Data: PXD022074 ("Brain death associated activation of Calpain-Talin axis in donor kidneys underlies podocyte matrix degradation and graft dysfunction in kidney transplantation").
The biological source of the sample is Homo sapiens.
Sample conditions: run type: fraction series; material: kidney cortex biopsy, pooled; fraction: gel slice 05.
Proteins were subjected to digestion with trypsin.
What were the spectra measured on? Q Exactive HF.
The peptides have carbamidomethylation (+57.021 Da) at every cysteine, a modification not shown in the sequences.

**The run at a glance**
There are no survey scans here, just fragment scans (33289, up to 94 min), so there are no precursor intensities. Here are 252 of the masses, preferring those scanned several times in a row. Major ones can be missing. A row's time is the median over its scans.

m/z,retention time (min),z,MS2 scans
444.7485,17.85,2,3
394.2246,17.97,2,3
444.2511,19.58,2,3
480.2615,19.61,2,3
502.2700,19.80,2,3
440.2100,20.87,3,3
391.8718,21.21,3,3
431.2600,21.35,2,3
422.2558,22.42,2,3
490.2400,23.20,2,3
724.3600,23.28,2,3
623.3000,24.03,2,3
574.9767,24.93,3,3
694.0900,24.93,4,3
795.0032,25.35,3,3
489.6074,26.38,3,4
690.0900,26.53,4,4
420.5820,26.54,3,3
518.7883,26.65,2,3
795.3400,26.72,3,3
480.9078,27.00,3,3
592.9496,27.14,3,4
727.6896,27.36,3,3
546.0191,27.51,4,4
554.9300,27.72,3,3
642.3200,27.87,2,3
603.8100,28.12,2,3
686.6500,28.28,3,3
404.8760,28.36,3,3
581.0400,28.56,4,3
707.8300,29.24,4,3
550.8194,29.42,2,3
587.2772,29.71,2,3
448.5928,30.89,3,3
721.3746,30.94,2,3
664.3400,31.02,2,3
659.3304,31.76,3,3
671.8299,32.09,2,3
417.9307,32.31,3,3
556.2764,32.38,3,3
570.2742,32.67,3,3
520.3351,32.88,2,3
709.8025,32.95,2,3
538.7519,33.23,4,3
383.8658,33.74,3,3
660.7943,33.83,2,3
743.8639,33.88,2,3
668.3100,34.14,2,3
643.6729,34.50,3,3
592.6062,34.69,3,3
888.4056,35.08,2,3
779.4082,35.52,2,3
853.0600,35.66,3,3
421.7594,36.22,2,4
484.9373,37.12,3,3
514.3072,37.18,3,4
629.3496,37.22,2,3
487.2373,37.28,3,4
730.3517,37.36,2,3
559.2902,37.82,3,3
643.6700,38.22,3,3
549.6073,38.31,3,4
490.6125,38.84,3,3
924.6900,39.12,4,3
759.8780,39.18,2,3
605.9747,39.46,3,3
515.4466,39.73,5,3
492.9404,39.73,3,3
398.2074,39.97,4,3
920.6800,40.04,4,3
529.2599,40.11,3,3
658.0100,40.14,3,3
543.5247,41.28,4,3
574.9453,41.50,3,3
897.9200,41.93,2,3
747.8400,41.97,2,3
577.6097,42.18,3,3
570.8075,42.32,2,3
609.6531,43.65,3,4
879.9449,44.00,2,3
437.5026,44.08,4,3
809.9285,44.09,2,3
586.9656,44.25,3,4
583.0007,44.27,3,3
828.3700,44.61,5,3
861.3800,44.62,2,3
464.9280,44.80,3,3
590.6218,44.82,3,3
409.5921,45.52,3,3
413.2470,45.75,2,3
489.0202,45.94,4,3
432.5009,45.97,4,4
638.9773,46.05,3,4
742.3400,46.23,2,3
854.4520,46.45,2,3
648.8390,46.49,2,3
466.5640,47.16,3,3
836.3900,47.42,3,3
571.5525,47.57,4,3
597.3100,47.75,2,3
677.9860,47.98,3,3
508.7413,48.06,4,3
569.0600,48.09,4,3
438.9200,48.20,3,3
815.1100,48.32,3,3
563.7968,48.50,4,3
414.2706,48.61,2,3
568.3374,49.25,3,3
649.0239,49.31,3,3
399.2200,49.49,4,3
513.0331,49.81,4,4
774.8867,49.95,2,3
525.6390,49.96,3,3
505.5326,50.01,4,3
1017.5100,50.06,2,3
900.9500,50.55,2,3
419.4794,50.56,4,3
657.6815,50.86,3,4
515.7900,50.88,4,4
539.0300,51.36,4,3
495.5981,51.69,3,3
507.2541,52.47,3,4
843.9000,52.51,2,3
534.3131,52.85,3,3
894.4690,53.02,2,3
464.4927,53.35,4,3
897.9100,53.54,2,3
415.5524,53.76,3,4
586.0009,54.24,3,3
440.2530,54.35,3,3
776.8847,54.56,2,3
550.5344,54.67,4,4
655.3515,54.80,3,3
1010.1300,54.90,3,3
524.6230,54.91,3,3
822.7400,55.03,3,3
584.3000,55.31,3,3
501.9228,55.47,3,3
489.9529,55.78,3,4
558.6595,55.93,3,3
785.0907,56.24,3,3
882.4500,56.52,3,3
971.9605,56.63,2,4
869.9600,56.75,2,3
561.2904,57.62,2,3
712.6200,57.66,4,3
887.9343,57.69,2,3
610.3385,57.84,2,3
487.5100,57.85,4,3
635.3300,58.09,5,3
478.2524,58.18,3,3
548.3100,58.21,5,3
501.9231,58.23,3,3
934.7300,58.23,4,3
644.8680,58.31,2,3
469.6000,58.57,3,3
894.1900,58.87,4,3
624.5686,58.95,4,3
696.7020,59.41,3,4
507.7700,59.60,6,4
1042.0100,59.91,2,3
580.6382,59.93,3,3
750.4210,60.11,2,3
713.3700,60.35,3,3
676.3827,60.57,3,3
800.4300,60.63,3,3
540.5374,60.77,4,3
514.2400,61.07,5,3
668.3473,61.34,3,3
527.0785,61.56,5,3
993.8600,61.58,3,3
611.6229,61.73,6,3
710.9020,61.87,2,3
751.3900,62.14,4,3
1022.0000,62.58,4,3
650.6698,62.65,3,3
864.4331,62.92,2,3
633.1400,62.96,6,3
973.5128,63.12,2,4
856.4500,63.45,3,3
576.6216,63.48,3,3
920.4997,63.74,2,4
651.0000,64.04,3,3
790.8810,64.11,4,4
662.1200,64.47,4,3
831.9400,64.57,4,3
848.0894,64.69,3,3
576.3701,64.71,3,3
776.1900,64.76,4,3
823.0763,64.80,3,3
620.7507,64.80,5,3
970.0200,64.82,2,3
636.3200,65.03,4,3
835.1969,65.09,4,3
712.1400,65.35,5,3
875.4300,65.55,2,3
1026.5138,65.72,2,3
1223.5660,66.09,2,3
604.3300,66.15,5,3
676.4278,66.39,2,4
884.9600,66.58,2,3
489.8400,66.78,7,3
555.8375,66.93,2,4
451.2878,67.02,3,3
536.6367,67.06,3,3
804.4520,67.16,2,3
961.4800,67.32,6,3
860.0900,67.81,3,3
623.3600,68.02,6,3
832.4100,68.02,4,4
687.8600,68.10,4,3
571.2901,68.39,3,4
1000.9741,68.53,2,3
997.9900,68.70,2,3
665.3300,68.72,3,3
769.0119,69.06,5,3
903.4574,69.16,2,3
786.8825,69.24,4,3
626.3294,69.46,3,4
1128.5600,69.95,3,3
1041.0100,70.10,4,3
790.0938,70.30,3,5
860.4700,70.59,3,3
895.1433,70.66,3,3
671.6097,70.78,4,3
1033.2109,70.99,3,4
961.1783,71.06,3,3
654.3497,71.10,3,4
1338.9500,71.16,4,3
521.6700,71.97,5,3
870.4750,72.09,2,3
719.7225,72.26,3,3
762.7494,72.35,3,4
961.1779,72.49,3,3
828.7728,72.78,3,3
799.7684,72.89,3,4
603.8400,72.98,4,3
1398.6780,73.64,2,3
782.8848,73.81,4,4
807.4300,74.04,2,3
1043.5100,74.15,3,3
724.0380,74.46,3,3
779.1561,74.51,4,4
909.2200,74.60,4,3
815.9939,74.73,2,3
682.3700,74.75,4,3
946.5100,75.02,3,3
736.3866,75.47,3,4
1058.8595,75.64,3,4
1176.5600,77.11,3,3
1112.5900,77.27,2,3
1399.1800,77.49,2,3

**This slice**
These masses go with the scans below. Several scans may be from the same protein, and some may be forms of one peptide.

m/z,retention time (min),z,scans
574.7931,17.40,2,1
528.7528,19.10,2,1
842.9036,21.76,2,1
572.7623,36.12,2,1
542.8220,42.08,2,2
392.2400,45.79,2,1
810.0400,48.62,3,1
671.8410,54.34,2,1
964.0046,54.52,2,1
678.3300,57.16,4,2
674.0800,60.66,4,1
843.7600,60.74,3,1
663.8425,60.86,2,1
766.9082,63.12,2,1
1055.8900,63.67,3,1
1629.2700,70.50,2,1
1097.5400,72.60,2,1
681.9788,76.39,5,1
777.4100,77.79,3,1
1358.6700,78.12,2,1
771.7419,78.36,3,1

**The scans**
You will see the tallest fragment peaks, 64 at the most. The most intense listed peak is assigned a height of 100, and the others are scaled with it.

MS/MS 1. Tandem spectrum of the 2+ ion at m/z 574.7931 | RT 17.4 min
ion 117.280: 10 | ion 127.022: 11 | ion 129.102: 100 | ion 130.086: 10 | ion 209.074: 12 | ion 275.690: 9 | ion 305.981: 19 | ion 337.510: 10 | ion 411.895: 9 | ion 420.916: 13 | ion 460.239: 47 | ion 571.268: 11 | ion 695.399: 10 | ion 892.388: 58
Top candidate: KKSTDEPSEK (60%)
Source protein: Fructose-1,6-bisphosphatase 1 (FBP1, P09467), if the peptide is right
Annotation:
ion 117.280: 10 (?) | ion 127.022: 11 (?) | ion 129.102: 100 (y1-H2O) | ion 130.086: 10 (y1-NH3) | ion 209.074: 12 (?) | ion 275.690: 9 (?) | ion 305.981: 19 (?) | ion 337.510: 10 (?) | ion 411.895: 9 (?) | ion 420.916: 13 (?) | ion 460.239: 47 (y4) | ion 571.268: 11 (y5-H2O) | ion 695.399: 10 (?) | ion 892.388: 58 (y8)

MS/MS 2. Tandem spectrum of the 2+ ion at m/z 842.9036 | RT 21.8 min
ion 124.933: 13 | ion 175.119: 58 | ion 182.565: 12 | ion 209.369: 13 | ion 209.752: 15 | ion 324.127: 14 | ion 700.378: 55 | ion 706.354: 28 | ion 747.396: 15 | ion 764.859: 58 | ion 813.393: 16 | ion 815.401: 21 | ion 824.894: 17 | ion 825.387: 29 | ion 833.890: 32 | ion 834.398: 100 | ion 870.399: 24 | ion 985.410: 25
Top candidate: GTDVREPDDSPQGRR (90%)
Source protein: C-type mannose receptor 2 (MRC2, Q9UBG0)
Annotation:
ion 124.933: 13 (?) | ion 175.119: 58 (y1) | ion 182.565: 12 (?) | ion 209.369: 13 (?) | ion 209.752: 15 (?) | ion 324.127: 14 (?) | ion 700.378: 55 (y6) | ion 706.354: 28 (y12++) | ion 747.396: 15 (?) | ion 764.859: 58 (?) | ion 813.393: 16 (?) | ion 815.401: 21 (y7) | ion 824.894: 17 (?) | ion 825.387: 29 (?) | ion 833.890: 32 (prec-H2O++) | ion 834.398: 100 (prec-NH3++) | ion 870.399: 24 (b8) | ion 985.410: 25 (b9)

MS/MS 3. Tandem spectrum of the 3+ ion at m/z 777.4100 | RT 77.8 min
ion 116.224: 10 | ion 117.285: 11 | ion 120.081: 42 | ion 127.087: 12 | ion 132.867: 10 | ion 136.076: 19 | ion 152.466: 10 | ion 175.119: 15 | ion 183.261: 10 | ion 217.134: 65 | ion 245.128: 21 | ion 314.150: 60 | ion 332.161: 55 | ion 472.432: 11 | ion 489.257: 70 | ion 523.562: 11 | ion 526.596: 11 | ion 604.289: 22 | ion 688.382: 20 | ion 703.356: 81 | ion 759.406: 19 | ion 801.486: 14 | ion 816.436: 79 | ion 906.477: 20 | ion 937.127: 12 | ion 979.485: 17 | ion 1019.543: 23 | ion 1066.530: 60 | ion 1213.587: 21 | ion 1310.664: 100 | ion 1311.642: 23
Top candidate: M[+15.9949]ALDKIAFIPFSYLVDQWR picked at isotope +1 (99%)
Source protein: Angiotensin-converting enzyme (ACE, P12821)
Annotation:
ion 116.224: 10 (?) | ion 117.285: 11 (?) | ion 120.081: 42 (imm(F)) | ion 127.087: 12 (?) | ion 132.867: 10 (?) | ion 136.076: 19 (imm(Y)) | ion 152.466: 10 (?) | ion 175.119: 15 (y1) | ion 183.261: 10 (?) | ion 217.134: 65 (?) | ion 245.128: 21 (y3++) | ion 314.150: 60 (b3-H2O) | ion 332.161: 55 (b3) | ion 472.432: 11 (?) | ion 489.257: 70 (y3) | ion 523.562: 11 (?) | ion 526.596: 11 (?) | ion 604.289: 22 (y4) | ion 688.382: 20 (b6) | ion 703.356: 81 (y5) | ion 759.406: 19 (b7) | ion 801.486: 14 (?) | ion 816.436: 79 (y6) | ion 906.477: 20 (b8) | ion 937.127: 12 (?) | ion 979.485: 17 (y7) | ion 1019.543: 23 (b9) | ion 1066.530: 60 (y8) | ion 1213.587: 21 (y9) | ion 1310.664: 100 (y10) | ion 1311.642: 23 (?)

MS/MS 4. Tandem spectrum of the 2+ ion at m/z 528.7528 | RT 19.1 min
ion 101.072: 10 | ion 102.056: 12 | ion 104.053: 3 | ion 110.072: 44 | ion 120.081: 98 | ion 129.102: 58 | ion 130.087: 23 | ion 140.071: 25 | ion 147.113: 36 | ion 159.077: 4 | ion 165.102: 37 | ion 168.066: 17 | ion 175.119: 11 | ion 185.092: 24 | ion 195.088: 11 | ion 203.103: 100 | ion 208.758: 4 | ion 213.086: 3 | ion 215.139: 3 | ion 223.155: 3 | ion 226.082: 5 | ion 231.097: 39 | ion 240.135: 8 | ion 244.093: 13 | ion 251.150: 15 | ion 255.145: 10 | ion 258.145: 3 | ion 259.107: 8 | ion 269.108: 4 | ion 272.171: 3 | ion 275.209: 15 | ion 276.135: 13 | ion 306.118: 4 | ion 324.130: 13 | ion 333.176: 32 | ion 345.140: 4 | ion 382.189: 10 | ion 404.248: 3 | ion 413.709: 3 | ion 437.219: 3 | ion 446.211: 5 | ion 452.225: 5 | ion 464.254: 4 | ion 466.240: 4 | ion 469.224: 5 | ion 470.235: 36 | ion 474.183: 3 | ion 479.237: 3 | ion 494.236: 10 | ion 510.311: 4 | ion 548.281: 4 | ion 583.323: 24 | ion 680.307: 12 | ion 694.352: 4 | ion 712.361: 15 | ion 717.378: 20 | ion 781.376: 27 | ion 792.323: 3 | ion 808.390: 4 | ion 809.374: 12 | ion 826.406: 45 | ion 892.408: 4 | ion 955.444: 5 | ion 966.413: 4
Top candidate: TENELHGEK (99%)
Source protein: Angiotensin-converting enzyme (ACE, P12821)
Annotation:
ion 101.072: 10 (?) | ion 102.056: 12 (imm(E)) | ion 104.053: 3 (?) | ion 110.072: 44 (imm(H)) | ion 120.081: 98 (?) | ion 129.102: 58 (y1-H2O) | ion 130.087: 23 (y1-NH3) | ion 140.071: 25 (?) | ion 147.113: 36 (y1) | ion 159.077: 4 (?) | ion 165.102: 37 (?) | ion 168.066: 17 (?) | ion 175.119: 11 (?) | ion 185.092: 24 (?) | ion 195.088: 11 (HG internal) | ion 203.103: 100 (a2) | ion 208.758: 4 (?) | ion 213.086: 3 (b2-H2O) | ion 215.139: 3 (?) | ion 223.155: 3 (LH-CO internal) | ion 226.082: 5 (EN-H2O internal) | ion 231.097: 39 (b2) | ion 240.135: 8 (?) | ion 244.093: 13 (EN internal) | ion 251.150: 15 (LH internal) | ion 255.145: 10 (?) | ion 258.145: 3 (y2-H2O) | ion 259.107: 8 (?) | ion 269.108: 4 (?) | ion 272.171: 3 (?) | ion 275.209: 15 (?) | ion 276.135: 13 (?) | ion 306.118: 4 (HGE-H2O internal) | ion 324.130: 13 (HGE internal) | ion 333.176: 32 (y3) | ion 345.140: 4 (b3) | ion 382.189: 10 (?) | ion 404.248: 3 (?) | ion 413.709: 3 (y7++) | ion 437.219: 3 (?) | ion 446.211: 5 (?) | ion 452.225: 5 (y4-H2O) | ion 464.254: 4 (?) | ion 466.240: 4 (?) | ion 469.224: 5 (y8-H2O++) | ion 470.235: 36 (y4) | ion 474.183: 3 (b4) | ion 479.237: 3 (?) | ion 494.236: 10 (NELH internal) | ion 510.311: 4 (?) | ion 548.281: 4 (?) | ion 583.323: 24 (y5) | ion 680.307: 12 (?) | ion 694.352: 4 (y6-H2O) | ion 712.361: 15 (y6) | ion 717.378: 20 (?) | ion 781.376: 27 (?) | ion 792.323: 3 (?) | ion 808.390: 4 (y7-H2O) | ion 809.374: 12 (y7-NH3) | ion 826.406: 45 (y7) | ion 892.408: 4 (?) | ion 955.444: 5 (y8) | ion 966.413: 4 (?)

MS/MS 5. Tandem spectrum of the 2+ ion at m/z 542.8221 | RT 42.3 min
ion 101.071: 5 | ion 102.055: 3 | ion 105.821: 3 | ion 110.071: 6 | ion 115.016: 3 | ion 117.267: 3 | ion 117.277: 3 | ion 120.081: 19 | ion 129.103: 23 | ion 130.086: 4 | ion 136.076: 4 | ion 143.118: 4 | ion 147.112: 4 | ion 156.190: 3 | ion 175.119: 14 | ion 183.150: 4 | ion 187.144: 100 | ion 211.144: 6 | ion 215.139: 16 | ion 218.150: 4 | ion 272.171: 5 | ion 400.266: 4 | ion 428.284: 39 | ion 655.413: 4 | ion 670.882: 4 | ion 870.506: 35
Top candidate: TLGSANLPLAK (99%)
Source protein: Angiotensin-converting enzyme (ACE, P12821)
Annotation:
ion 101.071: 5 (?) | ion 102.055: 3 (?) | ion 105.821: 3 (?) | ion 110.071: 6 (?) | ion 115.016: 3 (?) | ion 117.267: 3 (?) | ion 117.277: 3 (?) | ion 120.081: 19 (?) | ion 129.103: 23 (y1-H2O) | ion 130.086: 4 (y1-NH3) | ion 136.076: 4 (?) | ion 143.118: 4 (?) | ion 147.112: 4 (y1) | ion 156.190: 3 (?) | ion 175.119: 14 (?) | ion 183.150: 4 (LP-CO internal) | ion 187.144: 100 (a2) | ion 211.144: 6 (LP internal) | ion 215.139: 16 (b2) | ion 218.150: 4 (y2) | ion 272.171: 5 (?) | ion 400.266: 4 (?) | ion 428.284: 39 (y4) | ion 655.413: 4 (y6) | ion 670.882: 4 (?) | ion 870.506: 35 (y9)

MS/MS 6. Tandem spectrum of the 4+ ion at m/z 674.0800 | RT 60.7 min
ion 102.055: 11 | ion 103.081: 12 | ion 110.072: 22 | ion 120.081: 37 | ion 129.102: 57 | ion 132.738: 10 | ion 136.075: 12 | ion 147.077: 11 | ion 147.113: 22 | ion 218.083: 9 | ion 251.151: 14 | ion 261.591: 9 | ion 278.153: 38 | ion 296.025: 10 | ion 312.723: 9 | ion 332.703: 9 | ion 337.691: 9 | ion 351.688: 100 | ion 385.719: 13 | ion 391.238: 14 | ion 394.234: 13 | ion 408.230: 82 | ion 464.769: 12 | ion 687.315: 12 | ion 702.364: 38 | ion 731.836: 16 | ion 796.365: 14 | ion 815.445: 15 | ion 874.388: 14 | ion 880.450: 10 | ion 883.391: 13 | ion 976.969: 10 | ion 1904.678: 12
Top candidate: HLHSLNLLSSEGGSDEHDINFLMK (90%)
Source protein: Angiotensin-converting enzyme (ACE, P12821)
Annotation:
ion 102.055: 11 (imm(E)) | ion 103.081: 12 (?) | ion 110.072: 22 (imm(H)) | ion 120.081: 37 (imm(F)) | ion 129.102: 57 (y1-H2O) | ion 132.738: 10 (?) | ion 136.075: 12 (?) | ion 147.077: 11 (?) | ion 147.113: 22 (y1) | ion 218.083: 9 (?) | ion 251.151: 14 (b2) | ion 261.591: 9 (?) | ion 278.153: 38 (y2) | ion 296.025: 10 (?) | ion 312.723: 9 (?) | ion 332.703: 9 (?) | ion 337.691: 9 (?) | ion 351.688: 100 (b6++) | ion 385.719: 13 (?) | ion 391.238: 14 (y3) | ion 394.234: 13 (?) | ion 408.230: 82 (b7++) | ion 464.769: 12 (b8++) | ion 687.315: 12 (?) | ion 702.364: 38 (b6) | ion 731.836: 16 (y13++) | ion 796.365: 14 (y14++) | ion 815.445: 15 (b7) | ion 874.388: 14 (y16-H2O++) | ion 880.450: 10 (y7) | ion 883.391: 13 (y16++) | ion 976.969: 10 (?) | ion 1904.678: 12 (?)

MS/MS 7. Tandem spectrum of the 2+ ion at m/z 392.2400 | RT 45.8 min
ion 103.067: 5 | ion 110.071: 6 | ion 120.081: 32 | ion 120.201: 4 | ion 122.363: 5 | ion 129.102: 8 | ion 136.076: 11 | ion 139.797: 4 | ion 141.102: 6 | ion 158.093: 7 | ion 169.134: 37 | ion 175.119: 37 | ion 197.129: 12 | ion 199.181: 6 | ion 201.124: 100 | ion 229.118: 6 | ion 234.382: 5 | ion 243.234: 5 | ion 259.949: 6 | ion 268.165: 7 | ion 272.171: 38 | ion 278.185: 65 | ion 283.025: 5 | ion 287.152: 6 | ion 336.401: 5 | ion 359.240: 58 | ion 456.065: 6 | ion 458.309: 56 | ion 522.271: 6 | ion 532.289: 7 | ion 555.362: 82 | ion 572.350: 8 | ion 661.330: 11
Top candidate: DLPVALR (95%)
Source protein: Angiotensin-converting enzyme (ACE, P12821)
Annotation:
ion 103.067: 5 (?) | ion 110.071: 6 (?) | ion 120.081: 32 (?) | ion 120.201: 4 (?) | ion 122.363: 5 (?) | ion 129.102: 8 (?) | ion 136.076: 11 (?) | ion 139.797: 4 (?) | ion 141.102: 6 (?) | ion 158.093: 7 (y1-NH3) | ion 169.134: 37 (PV-CO internal) | ion 175.119: 37 (y1) | ion 197.129: 12 (PV internal) | ion 199.181: 6 (?) | ion 201.124: 100 (a2) | ion 229.118: 6 (b2) | ion 234.382: 5 (?) | ion 243.234: 5 (?) | ion 259.949: 6 (?) | ion 268.165: 7 (PVA internal) | ion 272.171: 38 (?) | ion 278.185: 65 (y5++) | ion 283.025: 5 (?) | ion 287.152: 6 (?) | ion 336.401: 5 (?) | ion 359.240: 58 (y3) | ion 456.065: 6 (?) | ion 458.309: 56 (y4) | ion 522.271: 6 (?) | ion 532.289: 7 (?) | ion 555.362: 82 (y5) | ion 572.350: 8 (?) | ion 661.330: 11 (?)

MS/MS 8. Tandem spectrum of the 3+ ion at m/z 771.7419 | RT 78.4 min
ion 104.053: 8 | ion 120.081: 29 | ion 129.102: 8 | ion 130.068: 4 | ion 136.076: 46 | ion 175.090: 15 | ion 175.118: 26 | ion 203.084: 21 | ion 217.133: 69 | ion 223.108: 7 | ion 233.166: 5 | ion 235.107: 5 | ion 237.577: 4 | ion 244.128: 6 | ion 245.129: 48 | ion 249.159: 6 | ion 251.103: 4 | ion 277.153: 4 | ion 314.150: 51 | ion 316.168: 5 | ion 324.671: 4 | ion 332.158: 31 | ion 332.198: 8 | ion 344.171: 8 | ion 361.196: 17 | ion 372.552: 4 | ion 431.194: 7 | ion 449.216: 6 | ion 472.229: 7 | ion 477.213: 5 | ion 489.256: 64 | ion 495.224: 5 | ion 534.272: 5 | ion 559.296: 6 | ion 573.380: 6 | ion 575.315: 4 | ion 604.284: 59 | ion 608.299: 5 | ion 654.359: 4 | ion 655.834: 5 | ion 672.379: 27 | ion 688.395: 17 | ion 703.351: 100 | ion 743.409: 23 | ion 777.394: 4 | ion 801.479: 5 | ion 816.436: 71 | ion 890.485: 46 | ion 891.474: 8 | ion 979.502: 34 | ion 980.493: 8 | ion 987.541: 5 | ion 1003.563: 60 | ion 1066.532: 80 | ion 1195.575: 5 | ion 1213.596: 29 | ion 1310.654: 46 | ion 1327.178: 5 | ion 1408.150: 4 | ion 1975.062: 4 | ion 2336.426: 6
Top candidate: MALDKIAFIPFSYLVDQWR (99%)
Source protein: Angiotensin-converting enzyme (ACE, P12821)
Annotation:
ion 104.053: 8 (imm(M)) | ion 120.081: 29 (imm(F)) | ion 129.102: 8 (?) | ion 130.068: 4 (?) | ion 136.076: 46 (imm(Y)) | ion 175.090: 15 (a2) | ion 175.118: 26 (y1) | ion 203.084: 21 (b2) | ion 217.133: 69 (?) | ion 223.108: 7 (SY-CO internal) | ion 233.166: 5 (?) | ion 235.107: 5 (FS internal) | ion 237.577: 4 (?) | ion 244.128: 6 (DK internal) | ion 245.129: 48 (y3++) | ion 249.159: 6 (YL-CO internal) | ion 251.103: 4 (SY internal) | ion 277.153: 4 (YL internal) | ion 314.150: 51 (PFS-H2O internal) | ion 316.168: 5 (b3) | ion 324.671: 4 (?) | ion 332.158: 31 (PFS internal) | ion 332.198: 8 (IAF internal) | ion 344.171: 8 (y2-NH3) | ion 361.196: 17 (y2) | ion 372.552: 4 (?) | ion 431.194: 7 (b4) | ion 449.216: 6 (?) | ion 472.229: 7 (y3-NH3) | ion 477.213: 5 (?) | ion 489.256: 64 (y3) | ion 495.224: 5 (PFSY internal) | ion 534.272: 5 (?) | ion 559.296: 6 (b5) | ion 573.380: 6 (?) | ion 575.315: 4 (?) | ion 604.284: 59 (y4) | ion 608.299: 5 (?) | ion 654.359: 4 (b6-H2O) | ion 655.834: 5 (y10++) | ion 672.379: 27 (b6) | ion 688.395: 17 (?) | ion 703.351: 100 (y5) | ion 743.409: 23 (b7) | ion 777.394: 4 (y12-NH3++) | ion 801.479: 5 (?) | ion 816.436: 71 (y6) | ion 890.485: 46 (b8) | ion 891.474: 8 (?) | ion 979.502: 34 (y7) | ion 980.493: 8 (?) | ion 987.541: 5 (?) | ion 1003.563: 60 (b9) | ion 1066.532: 80 (y8) | ion 1195.575: 5 (y9-H2O) | ion 1213.596: 29 (y9) | ion 1310.654: 46 (y10) | ion 1327.178: 5 (?) | ion 1408.150: 4 (?) | ion 1975.062: 4 (?) | ion 2336.426: 6 (?)

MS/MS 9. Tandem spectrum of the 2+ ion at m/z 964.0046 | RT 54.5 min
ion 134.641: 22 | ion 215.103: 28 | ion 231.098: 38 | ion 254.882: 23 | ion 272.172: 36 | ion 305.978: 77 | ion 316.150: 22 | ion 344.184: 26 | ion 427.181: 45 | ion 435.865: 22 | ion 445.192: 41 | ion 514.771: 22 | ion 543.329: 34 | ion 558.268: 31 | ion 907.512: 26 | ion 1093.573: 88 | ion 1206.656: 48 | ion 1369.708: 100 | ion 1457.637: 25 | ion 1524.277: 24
Top candidate: DVTELYLEGNHLTAVPR (98%)
Source protein: Slit homolog 3 protein (SLIT3, O75094)
Annotation:
ion 134.641: 22 (?) | ion 215.103: 28 (b2) | ion 231.098: 38 (TE internal) | ion 254.882: 23 (?) | ion 272.172: 36 (y2) | ion 305.978: 77 (?) | ion 316.150: 22 (b3) | ion 344.184: 26 (TEL internal) | ion 427.181: 45 (b4-H2O) | ion 435.865: 22 (?) | ion 445.192: 41 (b4) | ion 514.771: 22 (?) | ion 543.329: 34 (y5) | ion 558.268: 31 (?) | ion 907.512: 26 (y8) | ion 1093.573: 88 (y10) | ion 1206.656: 48 (y11) | ion 1369.708: 100 (y12) | ion 1457.637: 25 (?) | ion 1524.277: 24 (?)

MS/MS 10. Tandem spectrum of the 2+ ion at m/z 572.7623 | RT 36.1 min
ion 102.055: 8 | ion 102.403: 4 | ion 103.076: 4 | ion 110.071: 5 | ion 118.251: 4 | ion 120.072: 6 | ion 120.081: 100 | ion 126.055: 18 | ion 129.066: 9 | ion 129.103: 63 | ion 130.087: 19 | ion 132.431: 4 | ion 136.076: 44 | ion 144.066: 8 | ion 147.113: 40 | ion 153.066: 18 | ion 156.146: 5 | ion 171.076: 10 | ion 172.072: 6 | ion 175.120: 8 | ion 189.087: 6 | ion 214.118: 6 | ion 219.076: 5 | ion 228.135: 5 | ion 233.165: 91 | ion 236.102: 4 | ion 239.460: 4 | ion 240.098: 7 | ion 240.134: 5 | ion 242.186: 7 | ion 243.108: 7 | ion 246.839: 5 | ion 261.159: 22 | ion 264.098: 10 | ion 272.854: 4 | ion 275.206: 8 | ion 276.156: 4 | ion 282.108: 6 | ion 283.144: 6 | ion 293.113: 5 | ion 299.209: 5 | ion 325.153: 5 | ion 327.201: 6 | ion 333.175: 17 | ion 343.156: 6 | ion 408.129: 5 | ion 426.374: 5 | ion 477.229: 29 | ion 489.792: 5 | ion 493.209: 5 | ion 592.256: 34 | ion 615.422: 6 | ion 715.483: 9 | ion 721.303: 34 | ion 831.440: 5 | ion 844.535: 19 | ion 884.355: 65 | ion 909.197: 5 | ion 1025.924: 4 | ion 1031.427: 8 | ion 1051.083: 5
Top candidate: LFYEDGSGEK (99%)
Source protein: Plexin-B2 (PLXNB2, O15031)
Annotation:
ion 102.055: 8 (imm(E)) | ion 102.403: 4 (?) | ion 103.076: 4 (?) | ion 110.071: 5 (?) | ion 118.251: 4 (?) | ion 120.072: 6 (?) | ion 120.081: 100 (imm(F)) | ion 126.055: 18 (?) | ion 129.066: 9 (?) | ion 129.103: 63 (y1-H2O) | ion 130.087: 19 (y1-NH3) | ion 132.431: 4 (?) | ion 136.076: 44 (imm(Y)) | ion 144.066: 8 (?) | ion 147.113: 40 (y1) | ion 153.066: 18 (?) | ion 156.146: 5 (?) | ion 171.076: 10 (?) | ion 172.072: 6 (?) | ion 175.120: 8 (?) | ion 189.087: 6 (?) | ion 214.118: 6 (?) | ion 219.076: 5 (?) | ion 228.135: 5 (?) | ion 233.165: 91 (a2) | ion 236.102: 4 (?) | ion 239.460: 4 (?) | ion 240.098: 7 (?) | ion 240.134: 5 (?) | ion 242.186: 7 (?) | ion 243.108: 7 (?) | ion 246.839: 5 (?) | ion 261.159: 22 (b2) | ion 264.098: 10 (?) | ion 272.854: 4 (?) | ion 275.206: 8 (?) | ion 276.156: 4 (y2) | ion 282.108: 6 (?) | ion 283.144: 6 (?) | ion 293.113: 5 (YE internal) | ion 299.209: 5 (?) | ion 325.153: 5 (?) | ion 327.201: 6 (?) | ion 333.175: 17 (y3) | ion 343.156: 6 (?) | ion 408.129: 5 (?) | ion 426.374: 5 (?) | ion 477.229: 29 (y5) | ion 489.792: 5 (?) | ion 493.209: 5 (?) | ion 592.256: 34 (y6) | ion 615.422: 6 (?) | ion 715.483: 9 (?) | ion 721.303: 34 (y7) | ion 831.440: 5 (?) | ion 844.535: 19 (?) | ion 884.355: 65 (y8) | ion 909.197: 5 (?) | ion 1025.924: 4 (?) | ion 1031.427: 8 (y9) | ion 1051.083: 5 (?)

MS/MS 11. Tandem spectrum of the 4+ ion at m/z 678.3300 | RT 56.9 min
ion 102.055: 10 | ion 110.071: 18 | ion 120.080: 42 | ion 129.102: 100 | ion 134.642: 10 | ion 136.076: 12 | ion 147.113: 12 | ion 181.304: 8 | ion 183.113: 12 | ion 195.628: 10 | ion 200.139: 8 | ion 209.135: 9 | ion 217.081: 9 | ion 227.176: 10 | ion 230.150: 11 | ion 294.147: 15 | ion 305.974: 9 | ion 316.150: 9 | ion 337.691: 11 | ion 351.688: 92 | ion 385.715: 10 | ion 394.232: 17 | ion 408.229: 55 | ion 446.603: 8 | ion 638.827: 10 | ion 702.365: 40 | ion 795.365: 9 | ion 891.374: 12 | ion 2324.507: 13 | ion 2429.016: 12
Top candidate: HLHSLNLLSSEGGSDEHDINFLM[+15.9949]K picked at isotope +1 (60%)
Source protein: Angiotensin-converting enzyme (ACE, P12821), if the peptide is right
Annotation:
ion 102.055: 10 (imm(E)) | ion 110.071: 18 (imm(H)) | ion 120.080: 42 (imm(F)) | ion 129.102: 100 (y1-H2O) | ion 134.642: 10 (?) | ion 136.076: 12 (?) | ion 147.113: 12 (y1) | ion 181.304: 8 (?) | ion 183.113: 12 (?) | ion 195.628: 10 (?) | ion 200.139: 8 (?) | ion 209.135: 9 (?) | ion 217.081: 9 (SE internal) | ion 227.176: 10 (LL internal) | ion 230.150: 11 (y2-CH4SO) | ion 294.147: 15 (y2) | ion 305.974: 9 (?) | ion 316.150: 9 (?) | ion 337.691: 11 (?) | ion 351.688: 92 (b6++) | ion 385.715: 10 (?) | ion 394.232: 17 (?) | ion 408.229: 55 (b7++) | ion 446.603: 8 (?) | ion 638.827: 10 (?) | ion 702.365: 40 (b6) | ion 795.365: 9 (?) | ion 891.374: 12 (y16++) | ion 2324.507: 13 (?) | ion 2429.016: 12 (?)

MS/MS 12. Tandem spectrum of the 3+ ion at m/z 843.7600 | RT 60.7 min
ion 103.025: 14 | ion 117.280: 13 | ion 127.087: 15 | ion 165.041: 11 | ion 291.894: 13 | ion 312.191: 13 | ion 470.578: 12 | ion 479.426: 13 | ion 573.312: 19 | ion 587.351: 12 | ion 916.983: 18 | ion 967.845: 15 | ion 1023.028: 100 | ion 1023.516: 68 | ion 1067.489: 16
Top candidate: SEGPLPDSGRVSFLGLDLDAQQAR picked at isotope +1 (60%)
Source protein: Angiotensin-converting enzyme (ACE, P12821), if the peptide is right
Annotation:
ion 103.025: 14 (?) | ion 117.280: 13 (?) | ion 127.087: 15 (?) | ion 165.041: 11 (?) | ion 291.894: 13 (?) | ion 312.191: 13 (?) | ion 470.578: 12 (?) | ion 479.426: 13 (?) | ion 573.312: 19 (y5) | ion 587.351: 12 (?) | ion 916.983: 18 (y17++) | ion 967.845: 15 (?) | ion 1023.028: 100 (y19++) | ion 1023.516: 68 (?) | ion 1067.489: 16 (?)

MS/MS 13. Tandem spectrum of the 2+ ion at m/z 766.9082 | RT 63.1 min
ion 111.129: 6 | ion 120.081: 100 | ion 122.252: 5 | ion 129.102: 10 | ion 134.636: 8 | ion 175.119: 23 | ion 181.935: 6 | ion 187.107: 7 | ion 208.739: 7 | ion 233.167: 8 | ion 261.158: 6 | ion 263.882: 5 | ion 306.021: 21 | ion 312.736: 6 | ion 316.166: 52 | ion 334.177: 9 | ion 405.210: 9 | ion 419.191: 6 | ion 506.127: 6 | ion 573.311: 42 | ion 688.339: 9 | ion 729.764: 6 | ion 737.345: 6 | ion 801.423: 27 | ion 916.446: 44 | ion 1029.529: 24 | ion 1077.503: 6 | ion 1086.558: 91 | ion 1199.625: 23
Top candidate: VSFLGLDLDAQQAR (99%)
Source protein: Angiotensin-converting enzyme (ACE, P12821)
Annotation:
ion 111.129: 6 (?) | ion 120.081: 100 (imm(F)) | ion 122.252: 5 (?) | ion 129.102: 10 (?) | ion 134.636: 8 (?) | ion 175.119: 23 (y1) | ion 181.935: 6 (?) | ion 187.107: 7 (b2) | ion 208.739: 7 (?) | ion 233.167: 8 (FL-CO internal) | ion 261.158: 6 (FL internal) | ion 263.882: 5 (?) | ion 306.021: 21 (?) | ion 312.736: 6 (?) | ion 316.166: 52 (b3-H2O) | ion 334.177: 9 (b3) | ion 405.210: 9 (SFLG internal) | ion 419.191: 6 (?) | ion 506.127: 6 (?) | ion 573.311: 42 (y5) | ion 688.339: 9 (y6) | ion 729.764: 6 (?) | ion 737.345: 6 (?) | ion 801.423: 27 (y7) | ion 916.446: 44 (y8) | ion 1029.529: 24 (y9) | ion 1077.503: 6 (?) | ion 1086.558: 91 (y10) | ion 1199.625: 23 (y11)

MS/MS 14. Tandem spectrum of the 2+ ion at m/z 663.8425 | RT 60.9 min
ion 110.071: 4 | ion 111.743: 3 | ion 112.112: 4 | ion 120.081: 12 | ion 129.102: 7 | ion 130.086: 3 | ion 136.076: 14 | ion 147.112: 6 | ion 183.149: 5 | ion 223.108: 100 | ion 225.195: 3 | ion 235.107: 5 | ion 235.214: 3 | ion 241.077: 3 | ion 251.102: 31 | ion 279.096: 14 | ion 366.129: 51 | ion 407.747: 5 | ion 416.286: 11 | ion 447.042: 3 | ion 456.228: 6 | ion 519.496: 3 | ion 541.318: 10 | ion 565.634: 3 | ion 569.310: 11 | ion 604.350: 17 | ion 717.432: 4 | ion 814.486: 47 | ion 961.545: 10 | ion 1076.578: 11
Top candidate: SYDFPIGMGIVK (99%)
Source protein: Solute carrier family 23 member 1 (SLC23A1, Q9UHI7)
Annotation:
ion 110.071: 4 (?) | ion 111.743: 3 (?) | ion 112.112: 4 (?) | ion 120.081: 12 (imm(F)) | ion 129.102: 7 (y1-H2O) | ion 130.086: 3 (y1-NH3) | ion 136.076: 14 (imm(Y)) | ion 147.112: 6 (y1) | ion 183.149: 5 (?) | ion 223.108: 100 (a2) | ion 225.195: 3 (?) | ion 235.107: 5 (?) | ion 235.214: 3 (?) | ion 241.077: 3 (?) | ion 251.102: 31 (b2) | ion 279.096: 14 (YD internal) | ion 366.129: 51 (b3) | ion 407.747: 5 (y8++) | ion 416.286: 11 (y4) | ion 447.042: 3 (?) | ion 456.228: 6 (PIGMG internal) | ion 519.496: 3 (?) | ion 541.318: 10 (?) | ion 565.634: 3 (?) | ion 569.310: 11 (PIGMGI internal) | ion 604.350: 17 (y6) | ion 717.432: 4 (y7) | ion 814.486: 47 (y8) | ion 961.545: 10 (y9) | ion 1076.578: 11 (y10)

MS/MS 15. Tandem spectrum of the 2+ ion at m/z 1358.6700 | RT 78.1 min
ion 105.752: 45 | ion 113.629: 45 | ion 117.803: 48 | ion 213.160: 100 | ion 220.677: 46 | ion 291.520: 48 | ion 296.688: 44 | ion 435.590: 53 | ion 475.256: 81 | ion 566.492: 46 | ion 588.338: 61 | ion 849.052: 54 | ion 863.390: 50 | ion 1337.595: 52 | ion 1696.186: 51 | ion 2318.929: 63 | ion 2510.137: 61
Top candidate: IVFDILAN[+0.9840]YLSEESLADYEHFVK (35%); alternatively IVFDILANYLSEESLADYEHFVK picked at isotope +1 (25%)
The 1 Da shift has two readings: isotope or deamidation.
Source protein: Protein Shroom2 (SHROOM2, Q13796), if the peptide is right
Annotation (top candidate):
ion 105.752: 45 (?) | ion 113.629: 45 (?) | ion 117.803: 48 (?) | ion 213.160: 100 (b2) | ion 220.677: 46 (?) | ion 291.520: 48 (?) | ion 296.688: 44 (?) | ion 435.590: 53 (?) | ion 475.256: 81 (b4) | ion 566.492: 46 (?) | ion 588.338: 61 (b5) | ion 849.052: 54 (?) | ion 863.390: 50 (?) | ion 1337.595: 52 (?) | ion 1696.186: 51 (?) | ion 2318.929: 63 (?) | ion 2510.137: 61 (?)

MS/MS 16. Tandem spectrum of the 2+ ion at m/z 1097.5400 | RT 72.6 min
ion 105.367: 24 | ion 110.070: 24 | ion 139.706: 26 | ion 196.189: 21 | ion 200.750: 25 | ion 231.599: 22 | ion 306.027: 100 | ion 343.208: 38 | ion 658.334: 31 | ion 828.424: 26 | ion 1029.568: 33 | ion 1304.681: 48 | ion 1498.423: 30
Top candidate: ADTSSAENILYTVGLWEAPR picked at isotope +1 (35%); alternatively ADTSSAEN[+0.9840]ILYTVGLWEAPR (25%)
The 1 Da shift has two readings: isotope or deamidation.
Source protein: Protein Shroom2 (SHROOM2, Q13796), if the peptide is right
Annotation (top candidate):
ion 105.367: 24 (?) | ion 110.070: 24 (?) | ion 139.706: 26 (?) | ion 196.189: 21 (?) | ion 200.750: 25 (?) | ion 231.599: 22 (?) | ion 306.027: 100 (?) | ion 343.208: 38 (y3) | ion 658.334: 31 (y5) | ion 828.424: 26 (y7) | ion 1029.568: 33 (?) | ion 1304.681: 48 (y11) | ion 1498.423: 30 (?)

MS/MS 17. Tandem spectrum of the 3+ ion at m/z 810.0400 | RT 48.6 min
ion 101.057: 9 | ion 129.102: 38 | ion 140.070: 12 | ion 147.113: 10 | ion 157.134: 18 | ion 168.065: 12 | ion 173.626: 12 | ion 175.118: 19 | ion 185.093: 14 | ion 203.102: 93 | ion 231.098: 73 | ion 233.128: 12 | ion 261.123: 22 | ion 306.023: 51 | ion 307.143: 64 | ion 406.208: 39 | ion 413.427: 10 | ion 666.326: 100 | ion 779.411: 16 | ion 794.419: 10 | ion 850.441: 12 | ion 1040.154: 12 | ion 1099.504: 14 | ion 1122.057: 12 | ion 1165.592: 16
Top candidate: TESSGGWQNRDCSIALPYVCK (90%)
Source protein: C-type mannose receptor 2 (MRC2, Q9UBG0)
Annotation:
ion 101.057: 9 (?) | ion 129.102: 38 (y1-H2O) | ion 140.070: 12 (?) | ion 147.113: 10 (y1) | ion 157.134: 18 (?) | ion 168.065: 12 (?) | ion 173.626: 12 (?) | ion 175.118: 19 (?) | ion 185.093: 14 (?) | ion 203.102: 93 (a2) | ion 231.098: 73 (b2) | ion 233.128: 12 (PY-CO internal) | ion 261.123: 22 (PY internal) | ion 306.023: 51 (?) | ion 307.143: 64 (y2) | ion 406.208: 39 (y3) | ion 413.427: 10 (?) | ion 666.326: 100 (y5) | ion 779.411: 16 (y6) | ion 794.419: 10 (?) | ion 850.441: 12 (y7) | ion 1040.154: 12 (?) | ion 1099.504: 14 (y19++) | ion 1122.057: 12 (?) | ion 1165.592: 16 (?)

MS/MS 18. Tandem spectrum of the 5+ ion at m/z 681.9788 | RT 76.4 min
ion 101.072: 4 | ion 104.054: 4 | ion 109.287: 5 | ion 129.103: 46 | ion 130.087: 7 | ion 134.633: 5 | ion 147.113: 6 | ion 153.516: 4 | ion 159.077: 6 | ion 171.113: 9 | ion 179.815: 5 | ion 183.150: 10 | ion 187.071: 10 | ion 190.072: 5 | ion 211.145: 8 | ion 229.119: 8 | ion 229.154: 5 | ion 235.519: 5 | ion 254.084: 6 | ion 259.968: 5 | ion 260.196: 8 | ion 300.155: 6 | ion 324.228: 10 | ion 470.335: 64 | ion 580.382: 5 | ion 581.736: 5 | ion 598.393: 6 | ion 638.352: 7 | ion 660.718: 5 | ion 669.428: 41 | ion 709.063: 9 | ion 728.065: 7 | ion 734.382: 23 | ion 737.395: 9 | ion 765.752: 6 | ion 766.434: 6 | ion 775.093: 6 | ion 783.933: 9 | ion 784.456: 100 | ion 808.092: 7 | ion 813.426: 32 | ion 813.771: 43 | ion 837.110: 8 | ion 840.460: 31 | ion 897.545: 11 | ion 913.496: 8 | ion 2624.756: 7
Top candidate: KVLQAGSSRPWQEVLKDMVGLDALDAQPLLK (90%)
Source protein: Angiotensin-converting enzyme (ACE, P12821)
Annotation:
ion 101.072: 4 (imm(Q)) | ion 104.054: 4 (imm(M)) | ion 109.287: 5 (?) | ion 129.103: 46 (y1-H2O) | ion 130.087: 7 (y1-NH3) | ion 134.633: 5 (?) | ion 147.113: 6 (y1) | ion 153.516: 4 (?) | ion 159.077: 6 (DA-CO internal) | ion 171.113: 9 (GL internal) | ion 179.815: 5 (?) | ion 183.150: 10 (?) | ion 187.071: 10 (DA internal) | ion 190.072: 5 (?) | ion 211.145: 8 (b2-NH3) | ion 229.119: 8 (EV internal) | ion 229.154: 5 (?) | ion 235.519: 5 (?) | ion 254.084: 6 (?) | ion 259.968: 5 (?) | ion 260.196: 8 (y2) | ion 300.155: 6 (LDA internal) | ion 324.228: 10 (b3-NH3) | ion 470.335: 64 (y4) | ion 580.382: 5 (?) | ion 581.736: 5 (?) | ion 598.393: 6 (y5) | ion 638.352: 7 (?) | ion 660.718: 5 (?) | ion 669.428: 41 (y6) | ion 709.063: 9 (?) | ion 728.065: 7 (?) | ion 734.382: 23 (b13++) | ion 737.395: 9 (b20+++) | ion 765.752: 6 (?) | ion 766.434: 6 (y7-H2O) | ion 775.093: 6 (b21+++) | ion 783.933: 9 (b14++) | ion 784.456: 100 (y7) | ion 808.092: 7 (?) | ion 813.426: 32 (b22+++) | ion 813.771: 43 (?) | ion 837.110: 8 (b23+++) | ion 840.460: 31 (b15++) | ion 897.545: 11 (y8) | ion 913.496: 8 (?) | ion 2624.756: 7 (?)

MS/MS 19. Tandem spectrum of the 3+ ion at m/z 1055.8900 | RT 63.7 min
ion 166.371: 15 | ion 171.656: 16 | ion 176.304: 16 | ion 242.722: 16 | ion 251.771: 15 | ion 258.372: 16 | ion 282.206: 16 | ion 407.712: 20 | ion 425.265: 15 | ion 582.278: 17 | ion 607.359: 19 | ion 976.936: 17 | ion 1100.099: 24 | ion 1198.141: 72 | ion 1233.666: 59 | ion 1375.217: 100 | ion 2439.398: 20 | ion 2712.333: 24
Top candidate: ATDGAPADAPVGVLGRPFPTPSPASLDVYVAR picked at isotope +1 (60%)
Source protein: Protein Shroom2 (SHROOM2, Q13796), if the peptide is right
Annotation:
ion 166.371: 15 (?) | ion 171.656: 16 (?) | ion 176.304: 16 (?) | ion 242.722: 16 (?) | ion 251.771: 15 (?) | ion 258.372: 16 (?) | ion 282.206: 16 (?) | ion 407.712: 20 (?) | ion 425.265: 15 (?) | ion 582.278: 17 (?) | ion 607.359: 19 (y5) | ion 976.936: 17 (?) | ion 1100.099: 24 (y21++) | ion 1198.141: 72 (y23++) | ion 1233.666: 59 (y24++) | ion 1375.217: 100 (y27++) | ion 2439.398: 20 (?) | ion 2712.333: 24 (?)

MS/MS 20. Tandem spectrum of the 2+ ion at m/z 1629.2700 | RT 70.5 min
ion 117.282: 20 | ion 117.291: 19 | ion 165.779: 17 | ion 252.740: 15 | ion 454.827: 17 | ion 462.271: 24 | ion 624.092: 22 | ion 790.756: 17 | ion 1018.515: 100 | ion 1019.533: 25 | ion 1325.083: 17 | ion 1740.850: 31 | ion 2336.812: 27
Top candidate: AASGEDSTEEALAAAAAPWEGGPVPGVDTSPFAK picked at isotope +1 (60%)
Source protein: WASH complex subunit 2C (WASHC2C, Q9Y4E1), if the peptide is right
Annotation:
ion 117.282: 20 (?) | ion 117.291: 19 (?) | ion 165.779: 17 (?) | ion 252.740: 15 (?) | ion 454.827: 17 (?) | ion 462.271: 24 (y4) | ion 624.092: 22 (?) | ion 790.756: 17 (?) | ion 1018.515: 100 (y10) | ion 1019.533: 25 (?) | ion 1325.083: 17 (?) | ion 1740.850: 31 (y17) | ion 2336.812: 27 (?)

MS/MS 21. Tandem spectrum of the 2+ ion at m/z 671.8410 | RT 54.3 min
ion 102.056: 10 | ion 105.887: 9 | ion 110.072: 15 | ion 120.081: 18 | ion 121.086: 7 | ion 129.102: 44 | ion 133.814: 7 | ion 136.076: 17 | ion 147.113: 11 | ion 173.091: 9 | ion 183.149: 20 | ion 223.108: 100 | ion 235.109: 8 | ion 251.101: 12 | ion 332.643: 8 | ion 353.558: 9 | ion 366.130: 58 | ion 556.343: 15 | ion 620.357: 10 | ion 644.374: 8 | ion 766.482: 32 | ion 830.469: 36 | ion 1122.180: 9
Compared with scan 14, this peptide measures about 16.00 Da heavier. Shared peaks include scan 14's b2, b3 and y1. Shifted by that mass: that scan's y8 to 830.47.
Top candidate: SYDFPIGM[+15.9949]GIVK (90%)
Source protein: Solute carrier family 23 member 1 (SLC23A1, Q9UHI7)
Annotation:
ion 102.056: 10 (?) | ion 105.887: 9 (?) | ion 110.072: 15 (?) | ion 120.081: 18 (imm(F)) | ion 121.086: 7 (?) | ion 129.102: 44 (y1-H2O) | ion 133.814: 7 (?) | ion 136.076: 17 (imm(Y)) | ion 147.113: 11 (y1) | ion 173.091: 9 (?) | ion 183.149: 20 (?) | ion 223.108: 100 (a2) | ion 235.109: 8 (?) | ion 251.101: 12 (b2) | ion 332.643: 8 (?) | ion 353.558: 9 (?) | ion 366.130: 58 (b3) | ion 556.343: 15 (y6-CH4SO) | ion 620.357: 10 (?) | ion 644.374: 8 (?) | ion 766.482: 32 (y8-CH4SO) | ion 830.469: 36 (y8) | ion 1122.180: 9 (?)

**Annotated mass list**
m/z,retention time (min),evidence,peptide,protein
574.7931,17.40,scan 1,KKSTDEPSEK (uncertain),"FBP1, if the peptide is right"
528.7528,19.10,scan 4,TENELHGEK,ACE
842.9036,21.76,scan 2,GTDVREPDDSPQGRR,MRC2
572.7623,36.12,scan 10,LFYEDGSGEK,PLXNB2
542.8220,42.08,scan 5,TLGSANLPLAK,ACE
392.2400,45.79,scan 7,DLPVALR,ACE
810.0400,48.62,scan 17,TESSGGWQNRDCSIALPYVCK,MRC2
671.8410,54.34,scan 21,SYDFPIGM[+15.9949]GIVK,SLC23A1
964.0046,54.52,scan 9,DVTELYLEGNHLTAVPR,SLIT3
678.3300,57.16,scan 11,HLHSLNLLSSEGGSDEHDINFLM[+15.9949]K picked at isotope +1 (uncertain),"ACE, if the peptide is right"
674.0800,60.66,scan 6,HLHSLNLLSSEGGSDEHDINFLMK,ACE
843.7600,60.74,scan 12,SEGPLPDSGRVSFLGLDLDAQQAR picked at isotope +1 (uncertain),"ACE, if the peptide is right"
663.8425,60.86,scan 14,SYDFPIGMGIVK,SLC23A1
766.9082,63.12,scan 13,VSFLGLDLDAQQAR,ACE
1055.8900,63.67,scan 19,ATDGAPADAPVGVLGRPFPTPSPASLDVYVAR picked at isotope +1 (uncertain),"SHROOM2, if the peptide is right"
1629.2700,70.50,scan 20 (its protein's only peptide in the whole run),AASGEDSTEEALAAAAAPWEGGPVPGVDTSPFAK picked at isotope +1 (uncertain),"WASHC2C, if the peptide is right (rests on one peptide)"
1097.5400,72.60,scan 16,ADTSSAENILYTVGLWEAPR picked at isotope +1 (only a guess),"SHROOM2, if the peptide is right"
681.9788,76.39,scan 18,KVLQAGSSRPWQEVLKDMVGLDALDAQPLLK,ACE
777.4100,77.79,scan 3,M[+15.9949]ALDKIAFIPFSYLVDQWR picked at isotope +1,ACE
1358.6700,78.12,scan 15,IVFDILAN[+0.9840]YLSEESLADYEHFVK (only a guess),"SHROOM2, if the peptide is right"
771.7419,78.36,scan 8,MALDKIAFIPFSYLVDQWR,ACE

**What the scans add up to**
- Scans 2 and 17: 2 peptides of C-type mannose receptor 2 (MRC2, Q9UBG0). These scans cover residues 340-360 and 813-827 of its 1479 residues.
- Scans 3, 4, 5, 6, 7, 8, 13 and 18: 7 peptides of Angiotensin-converting enzyme (ACE, P12821). These scans cover residues 126-136, 571-601, 1001-1007, 1031-1073, 1210-1218 and 1243-1256 of its 1306 residues. Scans 11 and 12 may belong here too.